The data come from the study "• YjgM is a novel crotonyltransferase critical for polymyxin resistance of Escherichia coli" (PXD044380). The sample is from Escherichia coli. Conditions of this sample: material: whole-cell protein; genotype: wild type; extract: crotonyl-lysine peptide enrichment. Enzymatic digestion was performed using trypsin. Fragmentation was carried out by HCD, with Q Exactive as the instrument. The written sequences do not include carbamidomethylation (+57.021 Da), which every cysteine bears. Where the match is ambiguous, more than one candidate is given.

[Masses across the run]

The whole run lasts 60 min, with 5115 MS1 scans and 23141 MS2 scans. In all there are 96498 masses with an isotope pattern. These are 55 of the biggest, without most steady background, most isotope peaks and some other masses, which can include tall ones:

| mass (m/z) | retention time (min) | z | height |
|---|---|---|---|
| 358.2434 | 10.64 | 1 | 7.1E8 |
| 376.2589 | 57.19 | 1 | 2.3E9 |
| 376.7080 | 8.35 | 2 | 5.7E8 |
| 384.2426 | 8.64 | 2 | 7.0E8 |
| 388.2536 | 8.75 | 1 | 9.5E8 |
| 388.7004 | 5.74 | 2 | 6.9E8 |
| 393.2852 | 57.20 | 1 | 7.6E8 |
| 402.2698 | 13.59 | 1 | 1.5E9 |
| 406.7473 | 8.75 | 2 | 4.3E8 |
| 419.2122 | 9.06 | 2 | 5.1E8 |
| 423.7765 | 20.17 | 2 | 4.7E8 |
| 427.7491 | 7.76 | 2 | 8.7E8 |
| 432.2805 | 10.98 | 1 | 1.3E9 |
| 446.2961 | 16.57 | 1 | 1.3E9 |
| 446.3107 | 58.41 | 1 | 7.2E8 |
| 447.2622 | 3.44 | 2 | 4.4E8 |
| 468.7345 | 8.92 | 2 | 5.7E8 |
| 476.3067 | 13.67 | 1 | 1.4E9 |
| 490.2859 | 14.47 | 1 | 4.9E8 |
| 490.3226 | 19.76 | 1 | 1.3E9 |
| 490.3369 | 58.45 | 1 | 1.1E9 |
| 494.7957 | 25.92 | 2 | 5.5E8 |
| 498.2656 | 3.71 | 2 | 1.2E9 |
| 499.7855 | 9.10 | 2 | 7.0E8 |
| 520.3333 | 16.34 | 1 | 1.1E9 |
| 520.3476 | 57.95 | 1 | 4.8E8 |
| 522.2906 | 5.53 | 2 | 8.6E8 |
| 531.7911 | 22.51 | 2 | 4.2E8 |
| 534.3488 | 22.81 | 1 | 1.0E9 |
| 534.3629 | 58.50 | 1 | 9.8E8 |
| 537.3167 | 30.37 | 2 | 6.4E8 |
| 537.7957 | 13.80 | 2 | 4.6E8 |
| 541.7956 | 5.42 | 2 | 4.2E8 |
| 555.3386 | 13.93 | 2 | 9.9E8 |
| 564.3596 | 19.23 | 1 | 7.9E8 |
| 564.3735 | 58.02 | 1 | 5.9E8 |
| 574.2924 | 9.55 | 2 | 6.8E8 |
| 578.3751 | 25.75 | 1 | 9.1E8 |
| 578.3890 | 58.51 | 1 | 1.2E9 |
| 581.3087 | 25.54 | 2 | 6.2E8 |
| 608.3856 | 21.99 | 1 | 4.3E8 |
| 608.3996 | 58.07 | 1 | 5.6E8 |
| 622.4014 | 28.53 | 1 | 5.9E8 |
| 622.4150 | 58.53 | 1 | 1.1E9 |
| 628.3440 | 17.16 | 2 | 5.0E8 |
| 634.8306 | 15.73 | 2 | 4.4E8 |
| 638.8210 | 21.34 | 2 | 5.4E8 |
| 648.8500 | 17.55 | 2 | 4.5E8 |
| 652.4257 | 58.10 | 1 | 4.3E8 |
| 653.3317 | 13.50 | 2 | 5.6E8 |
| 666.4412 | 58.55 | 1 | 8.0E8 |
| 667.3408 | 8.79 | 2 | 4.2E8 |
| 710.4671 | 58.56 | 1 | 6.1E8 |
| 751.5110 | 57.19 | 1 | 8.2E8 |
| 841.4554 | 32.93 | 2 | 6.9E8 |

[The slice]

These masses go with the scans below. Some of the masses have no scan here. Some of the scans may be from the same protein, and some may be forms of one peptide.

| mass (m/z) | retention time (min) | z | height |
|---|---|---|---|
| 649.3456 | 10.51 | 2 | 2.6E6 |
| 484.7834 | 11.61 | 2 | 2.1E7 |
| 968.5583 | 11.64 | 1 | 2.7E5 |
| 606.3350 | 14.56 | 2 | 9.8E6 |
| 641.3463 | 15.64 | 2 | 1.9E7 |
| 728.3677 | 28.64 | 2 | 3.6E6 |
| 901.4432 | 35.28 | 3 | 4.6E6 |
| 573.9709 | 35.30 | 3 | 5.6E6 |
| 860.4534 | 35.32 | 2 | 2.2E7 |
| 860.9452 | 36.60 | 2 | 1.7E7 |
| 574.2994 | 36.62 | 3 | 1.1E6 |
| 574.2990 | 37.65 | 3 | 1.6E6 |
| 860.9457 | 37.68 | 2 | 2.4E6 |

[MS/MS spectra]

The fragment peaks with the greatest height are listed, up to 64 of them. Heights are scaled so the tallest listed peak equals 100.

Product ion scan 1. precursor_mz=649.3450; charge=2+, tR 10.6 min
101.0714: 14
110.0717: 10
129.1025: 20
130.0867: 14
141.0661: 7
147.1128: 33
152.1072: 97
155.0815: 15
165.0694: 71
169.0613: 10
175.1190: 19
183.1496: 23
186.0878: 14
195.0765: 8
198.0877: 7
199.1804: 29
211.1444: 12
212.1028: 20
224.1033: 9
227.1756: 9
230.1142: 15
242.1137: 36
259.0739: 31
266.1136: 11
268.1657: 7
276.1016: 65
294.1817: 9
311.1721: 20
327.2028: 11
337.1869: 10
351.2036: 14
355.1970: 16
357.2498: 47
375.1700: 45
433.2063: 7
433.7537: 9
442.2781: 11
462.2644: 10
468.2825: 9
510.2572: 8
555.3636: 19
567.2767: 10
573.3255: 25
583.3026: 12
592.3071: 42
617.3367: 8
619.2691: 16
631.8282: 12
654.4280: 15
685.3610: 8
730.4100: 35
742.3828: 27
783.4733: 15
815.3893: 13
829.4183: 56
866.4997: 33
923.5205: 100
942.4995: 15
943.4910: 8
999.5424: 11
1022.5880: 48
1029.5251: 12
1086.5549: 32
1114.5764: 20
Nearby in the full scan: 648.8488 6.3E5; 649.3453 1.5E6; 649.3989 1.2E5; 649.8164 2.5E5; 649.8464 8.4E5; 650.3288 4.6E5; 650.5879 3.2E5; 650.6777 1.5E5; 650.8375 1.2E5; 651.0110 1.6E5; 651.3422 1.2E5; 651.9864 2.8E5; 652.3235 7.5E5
Interpretation: M[Oxidation]QVGPK[Crotonyl]SEPIK
Probability correct: 99%
Source protein: Formate acetyltransferase 1 (pflB, P09373)
Explained peaks: 923.52: y(8), 276.10: b(2), 1022.59: y(9), 357.25: y(3), 375.17: b(3), 866.50: y(7), 147.11: y(1), 259.07: b(2)-NH3, 573.33: y(5), 129.10: y(1)-H2O, 212.10: b(2)-CH4SO, 311.17: b(3)-CH4SO, 101.07: Q immonium, 130.09: y(1)-NH3, 351.20: int(GPK[Crotonyl]), 462.26: y(8)²⁺, 433.75: y(7)²⁺, 468.28: y(4)-H2O, 510.26: int(PK[Crotonyl]SE)

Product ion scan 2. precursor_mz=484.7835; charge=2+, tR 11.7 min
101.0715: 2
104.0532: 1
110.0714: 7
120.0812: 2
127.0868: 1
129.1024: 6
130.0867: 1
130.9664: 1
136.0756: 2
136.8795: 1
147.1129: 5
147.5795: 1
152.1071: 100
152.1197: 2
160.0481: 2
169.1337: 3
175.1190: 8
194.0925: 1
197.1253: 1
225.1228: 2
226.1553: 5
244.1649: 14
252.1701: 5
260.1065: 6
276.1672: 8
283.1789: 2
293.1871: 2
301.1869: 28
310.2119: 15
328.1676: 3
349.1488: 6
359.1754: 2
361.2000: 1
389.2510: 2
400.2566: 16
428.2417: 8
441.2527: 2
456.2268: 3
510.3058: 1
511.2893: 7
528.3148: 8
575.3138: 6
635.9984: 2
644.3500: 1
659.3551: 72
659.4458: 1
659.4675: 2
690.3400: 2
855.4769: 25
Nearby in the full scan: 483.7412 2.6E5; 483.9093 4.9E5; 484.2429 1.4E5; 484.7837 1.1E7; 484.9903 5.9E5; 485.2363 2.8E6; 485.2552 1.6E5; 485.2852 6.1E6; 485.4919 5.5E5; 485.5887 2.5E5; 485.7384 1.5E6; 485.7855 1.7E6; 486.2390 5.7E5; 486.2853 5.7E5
Interpretation: LK[Crotonyl]MQVGPK
Probability correct: 99%
Source protein: Formate acetyltransferase 1 (pflB, P09373)
Explained peaks: 659.36: y(6), 301.19: y(3), 855.48: y(7), 400.26: y(4), 310.21: b(2), 244.16: y(2), 528.31: y(5), 428.24: y(7)²⁺, 511.29: y(5)-NH3, 129.10: y(1)-H2O, 260.11: int(MQ), 226.16: y(2)-H2O, 147.11: y(1), 456.23: int(K[Crotonyl]MQ), 328.17: int(K[Crotonyl]M), 293.19: b(2)-NH3, 441.25: b(3), 101.07: Q immonium, 359.18: int(MQV), 283.18: y(3)-H2O, 104.05: M immonium, 130.09: y(1)-NH3

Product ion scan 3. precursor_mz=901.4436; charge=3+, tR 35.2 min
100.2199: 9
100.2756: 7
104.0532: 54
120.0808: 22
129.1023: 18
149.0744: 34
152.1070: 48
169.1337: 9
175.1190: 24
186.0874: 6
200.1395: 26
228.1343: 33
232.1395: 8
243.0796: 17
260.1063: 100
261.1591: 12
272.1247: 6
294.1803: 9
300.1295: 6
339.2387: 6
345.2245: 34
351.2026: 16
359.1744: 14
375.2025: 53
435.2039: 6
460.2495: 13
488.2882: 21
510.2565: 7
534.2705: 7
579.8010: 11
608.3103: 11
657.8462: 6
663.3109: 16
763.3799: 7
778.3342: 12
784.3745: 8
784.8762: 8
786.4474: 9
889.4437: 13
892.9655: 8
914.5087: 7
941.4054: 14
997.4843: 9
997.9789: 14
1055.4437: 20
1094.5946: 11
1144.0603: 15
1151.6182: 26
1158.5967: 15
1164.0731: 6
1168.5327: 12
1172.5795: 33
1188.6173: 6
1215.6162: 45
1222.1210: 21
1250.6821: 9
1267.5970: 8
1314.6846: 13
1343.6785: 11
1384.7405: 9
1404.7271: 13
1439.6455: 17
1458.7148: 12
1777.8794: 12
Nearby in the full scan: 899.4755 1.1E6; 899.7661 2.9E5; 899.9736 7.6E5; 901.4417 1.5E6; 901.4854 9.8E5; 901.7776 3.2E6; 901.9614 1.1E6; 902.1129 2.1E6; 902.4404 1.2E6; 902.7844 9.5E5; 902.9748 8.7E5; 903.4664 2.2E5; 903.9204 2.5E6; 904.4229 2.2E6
Interpretation: MQVGPK[Crotonyl]SEPIKGDVLNYDEVMER
Probability correct: 99%
Source protein: Formate acetyltransferase 1 (pflB, P09373)
Explained peaks: 260.11: b(2), 104.05: M immonium, 1172.58: y(20)²⁺, 175.12: y(1), 1222.12: y(21)²⁺, 1055.44: y(8), 243.08: b(2)-NH3, 1439.65: y(12), 351.20: int(GPK[Crotonyl]), 663.31: y(5), 1144.06: y(19)²⁺, 359.17: b(3), 941.41: y(7), 997.98: y(17)²⁺ iso1, 889.44: y(15)²⁺, 1777.88: y(15), 1168.53: y(9), 778.33: y(6), 997.48: y(17)²⁺, 784.88: y(13)²⁺ iso1, 1267.60: y(10), 784.37: y(13)²⁺, 510.26: int(PK[Crotonyl]SE), 534.27: y(4), 339.24: int(PIK), 272.12: int(GDV), 1164.07: y(20)-NH3²⁺, 435.20: y(3)

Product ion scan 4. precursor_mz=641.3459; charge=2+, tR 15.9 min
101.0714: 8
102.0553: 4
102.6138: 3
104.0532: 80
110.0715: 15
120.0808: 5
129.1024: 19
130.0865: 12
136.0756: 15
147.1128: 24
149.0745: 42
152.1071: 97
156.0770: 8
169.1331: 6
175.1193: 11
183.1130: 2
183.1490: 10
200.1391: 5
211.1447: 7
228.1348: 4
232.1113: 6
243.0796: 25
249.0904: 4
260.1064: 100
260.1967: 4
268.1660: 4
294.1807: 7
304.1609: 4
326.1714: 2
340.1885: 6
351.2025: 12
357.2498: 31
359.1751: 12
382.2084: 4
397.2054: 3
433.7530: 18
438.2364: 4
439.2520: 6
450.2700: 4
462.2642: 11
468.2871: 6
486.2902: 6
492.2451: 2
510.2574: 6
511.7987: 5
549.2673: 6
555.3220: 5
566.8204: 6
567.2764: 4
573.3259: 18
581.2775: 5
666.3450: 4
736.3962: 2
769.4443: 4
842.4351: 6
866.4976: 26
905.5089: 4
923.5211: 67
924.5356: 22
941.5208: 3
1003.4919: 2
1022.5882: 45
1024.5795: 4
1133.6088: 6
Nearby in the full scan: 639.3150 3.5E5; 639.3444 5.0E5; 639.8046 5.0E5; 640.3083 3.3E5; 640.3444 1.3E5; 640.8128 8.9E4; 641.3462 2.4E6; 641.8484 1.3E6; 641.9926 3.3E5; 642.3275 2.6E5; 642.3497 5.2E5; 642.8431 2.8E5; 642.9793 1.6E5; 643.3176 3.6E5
Relative to scan 1, the neutral mass is about 16.00 Da lighter. Shared peaks include that scan's y(1), y(3), y(5), y(7), y(7)²⁺, y(8), y(8)²⁺ and y(9). Moved by the same mass: scan 1's b(2) to 260.11, b(3) to 359.18.
Interpretation: MQVGPK[Crotonyl]SEPIK
Probability correct: 99%
Source protein: Formate acetyltransferase 1 (pflB, P09373)
Explained peaks: 260.11: b(2), 104.05: M immonium, 923.52: y(8), 1022.59: y(9), 357.25: y(3), 866.50: y(7), 243.08: b(2)-NH3, 147.11: y(1), 129.10: y(1)-H2O, 433.75: y(7)²⁺, 573.33: y(5), 359.18: b(3), 130.09: y(1)-NH3, 351.20: int(GPK[Crotonyl]), 462.26: y(8)²⁺, 183.15: int(PI-CO), 101.07: Q immonium, 211.14: int(PI), 294.18: int(PK[Crotonyl]), 340.19: int(EPI), 232.11: a(2), 566.82: y(10)-H2O²⁺, 510.26: int(PK[Crotonyl]SE), 486.29: y(4), 200.14: int(QV-CO), 511.80: y(9)²⁺, 450.27: int(VGPK[Crotonyl]), 228.13: int(QV), 438.24: int(GPK[Crotonyl]S), 260.20: y(2), 769.44: y(6), 382.21: int(QVGP), 905.51: y(8)-H2O, 102.06: E immonium

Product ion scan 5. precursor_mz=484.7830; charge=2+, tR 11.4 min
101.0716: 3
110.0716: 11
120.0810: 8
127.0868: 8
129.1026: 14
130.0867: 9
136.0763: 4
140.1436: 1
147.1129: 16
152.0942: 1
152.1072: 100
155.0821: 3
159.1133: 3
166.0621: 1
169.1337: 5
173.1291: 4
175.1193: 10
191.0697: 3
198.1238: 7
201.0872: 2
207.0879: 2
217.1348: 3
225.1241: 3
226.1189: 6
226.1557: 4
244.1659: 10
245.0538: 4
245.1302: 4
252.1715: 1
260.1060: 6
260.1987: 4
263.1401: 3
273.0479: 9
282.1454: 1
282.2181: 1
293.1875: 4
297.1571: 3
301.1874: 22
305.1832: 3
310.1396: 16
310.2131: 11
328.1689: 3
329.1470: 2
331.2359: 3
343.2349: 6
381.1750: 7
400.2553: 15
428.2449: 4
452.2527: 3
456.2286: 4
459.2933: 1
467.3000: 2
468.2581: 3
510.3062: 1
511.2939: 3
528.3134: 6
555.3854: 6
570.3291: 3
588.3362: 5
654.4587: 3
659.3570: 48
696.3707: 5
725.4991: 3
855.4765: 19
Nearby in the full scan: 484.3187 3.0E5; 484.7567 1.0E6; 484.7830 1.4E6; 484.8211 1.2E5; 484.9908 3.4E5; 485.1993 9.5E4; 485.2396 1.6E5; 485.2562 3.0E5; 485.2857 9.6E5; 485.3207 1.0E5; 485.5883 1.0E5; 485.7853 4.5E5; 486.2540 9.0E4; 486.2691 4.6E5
Same precursor as scan 2 and at about the same time. The peaks in common include that scan's y(1), y(2), y(3), y(4), y(5), y(6), y(7) and y(7)²⁺.
Interpretation: LK[Crotonyl]MQVGPK
Probability correct: 99%
Source protein: Formate acetyltransferase 1 (pflB, P09373)
Explained peaks: 659.36: y(6), 301.19: y(3), 855.48: y(7), 147.11: y(1), 400.26: y(4), 129.10: y(1)-H2O, 310.21: b(2), 244.17: y(2), 130.09: y(1)-NH3, 528.31: y(5), 428.24: y(7)²⁺, 293.19: b(2)-NH3, 226.16: y(2)-H2O, 456.23: int(K[Crotonyl]MQ), 101.07: Q immonium, 282.22: a(2)

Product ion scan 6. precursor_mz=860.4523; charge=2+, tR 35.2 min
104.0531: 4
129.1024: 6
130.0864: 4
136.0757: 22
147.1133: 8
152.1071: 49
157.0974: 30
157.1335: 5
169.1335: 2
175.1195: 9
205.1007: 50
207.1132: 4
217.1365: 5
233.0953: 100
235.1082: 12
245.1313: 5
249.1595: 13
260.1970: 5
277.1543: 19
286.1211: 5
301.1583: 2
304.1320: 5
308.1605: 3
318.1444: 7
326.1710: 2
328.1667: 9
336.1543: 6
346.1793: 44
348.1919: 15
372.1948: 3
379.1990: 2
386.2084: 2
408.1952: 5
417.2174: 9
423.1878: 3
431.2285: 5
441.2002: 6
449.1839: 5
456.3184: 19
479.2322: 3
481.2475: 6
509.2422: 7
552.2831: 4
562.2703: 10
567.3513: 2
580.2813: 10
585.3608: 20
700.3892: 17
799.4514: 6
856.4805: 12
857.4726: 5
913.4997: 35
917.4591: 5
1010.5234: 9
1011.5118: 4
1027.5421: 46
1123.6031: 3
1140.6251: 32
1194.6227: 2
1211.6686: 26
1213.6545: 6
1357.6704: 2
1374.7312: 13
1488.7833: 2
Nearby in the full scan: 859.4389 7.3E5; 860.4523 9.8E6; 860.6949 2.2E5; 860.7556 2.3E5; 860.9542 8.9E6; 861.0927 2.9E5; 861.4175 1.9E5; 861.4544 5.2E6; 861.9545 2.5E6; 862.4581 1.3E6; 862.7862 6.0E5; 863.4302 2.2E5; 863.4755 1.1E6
Interpretation: TMLYAINGGVDEK[Crotonyl]LK
Probability correct: 99%
Source protein: Formate acetyltransferase 1 (pflB, P09373)
Explained peaks: 233.10: b(2), 205.10: a(2), 1027.54: y(9), 346.18: b(3), 913.50: y(8), 1140.63: y(10), 157.10: int(GV), 1211.67: y(11), 136.08: Y immonium, 585.36: y(4), 456.32: y(3), 277.15: int(LY), 700.39: y(5), 348.19: int(LYA), 1374.73: y(12), 249.16: int(LY-CO), 235.11: int(YA), 856.48: y(7), 562.27: b(5)-H2O, 580.28: b(5), 1010.52: y(9)-NH3, 328.17: b(3)-H2O, 147.11: y(1), 509.24: b(4), 129.10: y(1)-H2O, 481.25: a(4), 799.45: y(6), 441.20: int(DEK[Crotonyl]), 217.14: int(ML-CO), 260.20: y(2), 245.13: int(ML), 408.20: int(MLY), 130.09: y(1)-NH3, 552.28: a(5), 104.05: M immonium, 207.11: int(YA-CO), 308.16: int(EK[Crotonyl]-H2O), 479.23: int(MLYA), 1123.60: y(10)-NH3, 423.19: int(DEK[Crotonyl]-H2O), 326.17: int(EK[Crotonyl]), 567.35: y(4)-H2O

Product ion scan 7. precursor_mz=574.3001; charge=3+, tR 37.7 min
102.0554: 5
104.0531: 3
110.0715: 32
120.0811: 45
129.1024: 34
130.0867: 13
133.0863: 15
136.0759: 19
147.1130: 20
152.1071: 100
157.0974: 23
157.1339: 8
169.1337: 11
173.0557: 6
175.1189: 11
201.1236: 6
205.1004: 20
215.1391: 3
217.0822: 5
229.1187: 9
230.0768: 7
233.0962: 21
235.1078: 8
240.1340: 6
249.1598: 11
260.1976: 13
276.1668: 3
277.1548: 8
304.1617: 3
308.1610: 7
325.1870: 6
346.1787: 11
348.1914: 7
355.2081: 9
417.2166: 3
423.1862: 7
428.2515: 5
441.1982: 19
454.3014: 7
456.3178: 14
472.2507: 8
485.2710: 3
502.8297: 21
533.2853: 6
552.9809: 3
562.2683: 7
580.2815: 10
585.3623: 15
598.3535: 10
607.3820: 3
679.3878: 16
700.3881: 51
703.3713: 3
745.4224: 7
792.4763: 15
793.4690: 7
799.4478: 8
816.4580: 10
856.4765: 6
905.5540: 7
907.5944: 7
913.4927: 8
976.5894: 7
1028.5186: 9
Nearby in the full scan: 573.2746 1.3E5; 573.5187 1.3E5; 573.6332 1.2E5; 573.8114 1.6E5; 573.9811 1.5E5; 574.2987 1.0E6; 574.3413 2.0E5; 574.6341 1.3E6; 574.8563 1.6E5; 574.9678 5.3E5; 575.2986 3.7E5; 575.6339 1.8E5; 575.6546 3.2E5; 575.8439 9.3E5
Compared with scan 6, this peptide measures about 0.99 Da heavier. The peaks in common include scan 6's y(1), y(2), y(3), y(4), y(5), y(6), y(7) and y(8). Shifted by that mass: that scan's y(9) to 1028.52.
Interpretation: TMLYAIN[Deamidated]GGVDEK[Crotonyl]LK
Probability correct: 90%
Source protein: Formate acetyltransferase 1 (pflB, P09373)
Explained peaks: 700.39: y(5), 129.10: y(1)-H2O, 233.10: b(2), 147.11: y(1), 205.10: a(2), 136.08: Y immonium, 441.20: int(DEK[Crotonyl]), 585.36: y(4), 456.32: y(3), 130.09: y(1)-NH3, 260.20: y(2), 346.18: b(3), 580.28: b(5), 1028.52: y(9), 913.49: y(8), 799.45: y(6), 348.19: int(LYA), 423.19: int(DEK[Crotonyl]-H2O), 230.08: int(N[Deamidated]GG), 562.27: b(5)-H2O, 856.48: y(7), 102.06: E immonium, 104.05: M immonium

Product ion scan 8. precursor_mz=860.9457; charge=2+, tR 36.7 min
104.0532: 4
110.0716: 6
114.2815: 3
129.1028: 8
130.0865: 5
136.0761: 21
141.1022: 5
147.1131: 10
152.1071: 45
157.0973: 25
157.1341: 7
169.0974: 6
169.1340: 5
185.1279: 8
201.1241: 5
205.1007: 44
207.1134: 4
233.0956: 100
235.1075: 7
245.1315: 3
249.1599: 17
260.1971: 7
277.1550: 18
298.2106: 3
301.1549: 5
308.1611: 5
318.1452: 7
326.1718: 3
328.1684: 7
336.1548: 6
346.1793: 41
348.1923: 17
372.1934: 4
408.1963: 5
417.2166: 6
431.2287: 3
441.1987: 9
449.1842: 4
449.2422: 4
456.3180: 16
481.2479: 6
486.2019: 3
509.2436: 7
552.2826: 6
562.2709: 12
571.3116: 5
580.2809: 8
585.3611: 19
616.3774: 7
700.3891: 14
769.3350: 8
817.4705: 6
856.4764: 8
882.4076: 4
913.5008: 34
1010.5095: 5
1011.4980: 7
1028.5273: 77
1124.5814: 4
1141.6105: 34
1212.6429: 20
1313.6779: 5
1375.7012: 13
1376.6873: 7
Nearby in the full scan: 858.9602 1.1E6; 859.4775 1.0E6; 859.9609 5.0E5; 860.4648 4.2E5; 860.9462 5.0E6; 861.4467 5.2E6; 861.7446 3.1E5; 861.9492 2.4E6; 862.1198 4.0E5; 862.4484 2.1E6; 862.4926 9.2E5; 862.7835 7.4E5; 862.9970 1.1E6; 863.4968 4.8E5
The same neutral mass as scan 7, at another charge. Recurring here: scan 7's y(1), y(2), y(3), y(4), y(5), y(7), y(8) and y(9).
Interpretation: TMLYAIN[Deamidated]GGVDEK[Crotonyl]LK
Probability correct: 90%
Source protein: Formate acetyltransferase 1 (pflB, P09373)
Explained peaks: 233.10: b(2), 1028.53: y(9), 205.10: a(2), 346.18: b(3), 913.50: y(8), 1141.61: y(10), 157.10: int(GV), 136.08: Y immonium, 1212.64: y(11), 585.36: y(4), 277.16: int(LY), 348.19: int(LYA), 249.16: int(LY-CO), 456.32: y(3), 700.39: y(5), 1375.70: y(12), 562.27: b(5)-H2O, 147.11: y(1), 441.20: int(DEK[Crotonyl]), 856.48: y(7), 185.13: int(AI), 580.28: b(5), 129.10: y(1)-H2O, 509.24: b(4), 1011.50: y(9)-NH3, 157.13: int(AI-CO), 328.17: b(3)-H2O, 260.20: y(2), 235.11: int(YA), 481.25: a(4), 552.28: a(5), 1010.51: y(9)-H2O, 130.09: y(1)-NH3, 571.31: y(10)²⁺, 408.20: int(MLY), 308.16: int(EK[Crotonyl]-H2O), 1124.58: y(10)-NH3, 104.05: M immonium, 207.11: int(YA-CO), 245.13: int(ML), 326.17: int(EK[Crotonyl])

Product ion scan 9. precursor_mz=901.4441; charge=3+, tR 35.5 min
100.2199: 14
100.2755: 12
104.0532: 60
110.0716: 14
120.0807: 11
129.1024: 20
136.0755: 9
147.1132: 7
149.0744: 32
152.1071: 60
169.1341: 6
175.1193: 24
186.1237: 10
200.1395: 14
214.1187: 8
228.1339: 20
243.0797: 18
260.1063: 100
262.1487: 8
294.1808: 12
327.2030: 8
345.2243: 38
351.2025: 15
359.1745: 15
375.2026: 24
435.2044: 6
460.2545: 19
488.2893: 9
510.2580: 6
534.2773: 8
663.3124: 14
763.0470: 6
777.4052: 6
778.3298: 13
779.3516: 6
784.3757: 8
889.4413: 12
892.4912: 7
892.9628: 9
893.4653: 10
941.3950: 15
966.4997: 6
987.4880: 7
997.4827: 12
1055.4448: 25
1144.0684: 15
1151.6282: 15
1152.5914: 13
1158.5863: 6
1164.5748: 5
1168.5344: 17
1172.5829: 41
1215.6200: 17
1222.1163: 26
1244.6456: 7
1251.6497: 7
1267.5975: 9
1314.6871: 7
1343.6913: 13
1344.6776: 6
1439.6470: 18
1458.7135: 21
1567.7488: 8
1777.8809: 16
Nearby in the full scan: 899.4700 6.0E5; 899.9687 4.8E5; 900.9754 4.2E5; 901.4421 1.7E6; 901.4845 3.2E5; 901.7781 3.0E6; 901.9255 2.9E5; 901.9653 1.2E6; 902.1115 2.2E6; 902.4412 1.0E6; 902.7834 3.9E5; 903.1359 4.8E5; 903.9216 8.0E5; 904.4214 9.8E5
Same precursor as scan 3 and at about the same time. The peaks in common include scan 3's y(12), y(13)²⁺, y(15), y(15)²⁺, y(17)²⁺, y(19)²⁺, y(20)²⁺ and y(21)²⁺.
Interpretation: MQVGPK[Crotonyl]SEPIKGDVLNYDEVMER
Probability correct: 99%
Source protein: Formate acetyltransferase 1 (pflB, P09373)
Explained peaks: 260.11: b(2), 104.05: M immonium, 1172.58: y(20)²⁺, 1222.12: y(21)²⁺, 1055.44: y(8), 175.12: y(1), 228.13: int(QV), 243.08: b(2)-NH3, 1439.65: y(12), 1168.53: y(9), 1777.88: y(15), 359.17: b(3), 351.20: int(GPK[Crotonyl]), 941.40: y(7), 1144.07: y(19)²⁺, 663.31: y(5), 200.14: int(QV-CO), 778.33: y(6), 997.48: y(17)²⁺, 889.44: y(15)²⁺, 294.18: int(PK[Crotonyl]), 186.12: int(KG), 136.08: Y immonium, 1267.60: y(10), 784.38: y(13)²⁺, 1567.75: y(13), 327.20: int(VLN), 534.28: y(4), 510.26: int(PK[Crotonyl]SE), 435.20: y(3)

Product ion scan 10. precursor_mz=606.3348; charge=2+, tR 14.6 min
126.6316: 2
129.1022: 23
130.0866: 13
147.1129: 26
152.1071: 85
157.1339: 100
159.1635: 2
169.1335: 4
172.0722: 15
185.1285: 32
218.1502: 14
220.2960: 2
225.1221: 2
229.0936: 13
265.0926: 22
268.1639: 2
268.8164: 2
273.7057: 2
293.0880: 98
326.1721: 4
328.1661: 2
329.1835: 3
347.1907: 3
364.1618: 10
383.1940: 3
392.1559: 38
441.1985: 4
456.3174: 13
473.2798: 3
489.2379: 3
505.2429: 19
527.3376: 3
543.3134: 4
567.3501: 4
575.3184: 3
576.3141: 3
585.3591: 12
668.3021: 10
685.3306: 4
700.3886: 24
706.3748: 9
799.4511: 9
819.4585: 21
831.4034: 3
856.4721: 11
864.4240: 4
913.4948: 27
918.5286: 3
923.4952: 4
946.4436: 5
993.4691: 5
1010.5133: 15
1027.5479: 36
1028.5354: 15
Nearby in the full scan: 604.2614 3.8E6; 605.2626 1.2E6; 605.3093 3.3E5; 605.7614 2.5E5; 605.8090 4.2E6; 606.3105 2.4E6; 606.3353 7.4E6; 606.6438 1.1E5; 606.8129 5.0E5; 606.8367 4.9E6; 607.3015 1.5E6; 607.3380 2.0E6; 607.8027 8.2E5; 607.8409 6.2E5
Compared with scan 6, this peptide measures about 508.24 Da lighter. The peaks in common include that scan's y(1), y(3), y(4), y(5), y(6), y(7), y(8) and y(9).
Interpretation: AINGGVDEK[Crotonyl]LK
Probability correct: 90%
Source protein: Formate acetyltransferase 1 (pflB, P09373) (or a close relative)
Explained peaks: 157.13: a(2), 1027.55: y(9), 185.13: b(2), 913.49: y(8), 147.11: y(1), 700.39: y(5), 129.10: y(1)-H2O, 172.07: int(NG), 1010.51: y(9)-NH3, 229.09: int(NGG), 456.32: y(3), 130.09: y(1)-NH3, 585.36: y(4), 856.47: y(7), 799.45: y(6), 567.35: y(4)-H2O, 326.17: int(EK[Crotonyl]), 441.20: int(DEK[Crotonyl])

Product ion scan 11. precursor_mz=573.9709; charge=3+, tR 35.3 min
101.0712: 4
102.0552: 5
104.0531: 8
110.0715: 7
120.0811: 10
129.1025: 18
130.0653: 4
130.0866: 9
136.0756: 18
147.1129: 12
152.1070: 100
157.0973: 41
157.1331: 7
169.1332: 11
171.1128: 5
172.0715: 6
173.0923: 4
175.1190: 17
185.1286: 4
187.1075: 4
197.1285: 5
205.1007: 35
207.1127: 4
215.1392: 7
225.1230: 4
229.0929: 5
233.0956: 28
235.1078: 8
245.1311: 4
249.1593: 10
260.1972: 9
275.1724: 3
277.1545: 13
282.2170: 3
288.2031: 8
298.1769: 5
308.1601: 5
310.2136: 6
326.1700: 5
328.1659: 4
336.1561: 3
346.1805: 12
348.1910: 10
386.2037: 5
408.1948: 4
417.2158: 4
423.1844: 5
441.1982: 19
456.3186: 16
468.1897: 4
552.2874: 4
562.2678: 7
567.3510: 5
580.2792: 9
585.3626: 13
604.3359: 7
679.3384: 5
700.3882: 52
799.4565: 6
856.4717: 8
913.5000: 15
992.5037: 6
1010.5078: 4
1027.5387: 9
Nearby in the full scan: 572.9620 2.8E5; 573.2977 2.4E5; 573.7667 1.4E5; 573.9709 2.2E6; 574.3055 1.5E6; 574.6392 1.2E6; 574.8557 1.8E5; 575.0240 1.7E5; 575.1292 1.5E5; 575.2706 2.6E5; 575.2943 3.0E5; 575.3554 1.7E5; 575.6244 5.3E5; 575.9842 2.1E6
Same neutral mass as scan 6, at another charge and at about the same time. Shared peaks include that scan's y(2), y(3), y(4), y(5), y(6), y(7), y(8) and y(9).
Interpretation: TMLYAINGGVDEK[Crotonyl]LK
Probability correct: 99%
Source protein: Formate acetyltransferase 1 (pflB, P09373)
Explained peaks: 700.39: y(5), 157.10: int(GV), 205.10: a(2), 233.10: b(2), 441.20: int(DEK[Crotonyl]), 129.10: y(1)-H2O, 136.08: Y immonium, 456.32: y(3), 913.50: y(8), 585.36: y(4), 277.15: int(LY), 147.11: y(1), 346.18: b(3), 348.19: int(LYA), 249.16: int(LY-CO), 1027.54: y(9), 580.28: b(5), 260.20: y(2), 130.09: y(1)-NH3, 104.05: M immonium, 856.47: y(7), 235.11: int(YA), 157.13: int(AI-CO), 562.27: b(5)-H2O, 799.46: y(6), 172.07: int(NG), 310.21: int(K[Crotonyl]L), 298.18: int(EK[Crotonyl]-CO), 326.17: int(EK[Crotonyl]), 102.06: E immonium, 308.16: int(EK[Crotonyl]-H2O), 567.35: y(4)-H2O, 229.09: int(NGG), 423.18: int(DEK[Crotonyl]-H2O), 245.13: int(ML), 207.11: int(YA-CO), 185.13: int(AI), 328.17: b(3)-H2O, 1010.51: y(9)-NH3, 552.29: a(5), 408.19: int(MLY), 282.22: int(K[Crotonyl]L-CO)

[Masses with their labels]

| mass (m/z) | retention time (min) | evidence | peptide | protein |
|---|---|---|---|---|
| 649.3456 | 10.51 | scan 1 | M[Oxidation]QVGPK[Crotonyl]SEPIK | pflB |
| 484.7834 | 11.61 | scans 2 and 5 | LK[Crotonyl]MQVGPK | pflB |
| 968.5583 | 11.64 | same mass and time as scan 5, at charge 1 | LK[Crotonyl]MQVGPK | pflB |
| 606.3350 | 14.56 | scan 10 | AINGGVDEK[Crotonyl]LK | pflB (or a close relative) |
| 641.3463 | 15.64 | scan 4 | MQVGPK[Crotonyl]SEPIK | pflB |
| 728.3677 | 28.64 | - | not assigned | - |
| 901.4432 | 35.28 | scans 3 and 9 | MQVGPK[Crotonyl]SEPIKGDVLNYDEVMER | pflB |
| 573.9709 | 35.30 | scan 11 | TMLYAINGGVDEK[Crotonyl]LK | pflB |
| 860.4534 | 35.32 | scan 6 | TMLYAINGGVDEK[Crotonyl]LK | pflB |
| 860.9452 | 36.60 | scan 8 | TMLYAIN[Deamidated]GGVDEK[Crotonyl]LK | pflB |
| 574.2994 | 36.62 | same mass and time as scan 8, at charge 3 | TMLYAIN[Deamidated]GGVDEK[Crotonyl]LK | pflB |
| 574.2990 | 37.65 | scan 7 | TMLYAIN[Deamidated]GGVDEK[Crotonyl]LK | pflB |
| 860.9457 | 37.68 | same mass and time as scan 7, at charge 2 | TMLYAIN[Deamidated]GGVDEK[Crotonyl]LK | pflB |

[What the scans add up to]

- Scans 1, 2, 3, 4, 5, 6, 7, 8, 9, 10 and 11: 5 peptides of Formate acetyltransferase 1 (pflB, P09373). These scans cover residues 442-479 of its 760 residues. 1 of the peptides could also come from a close relative.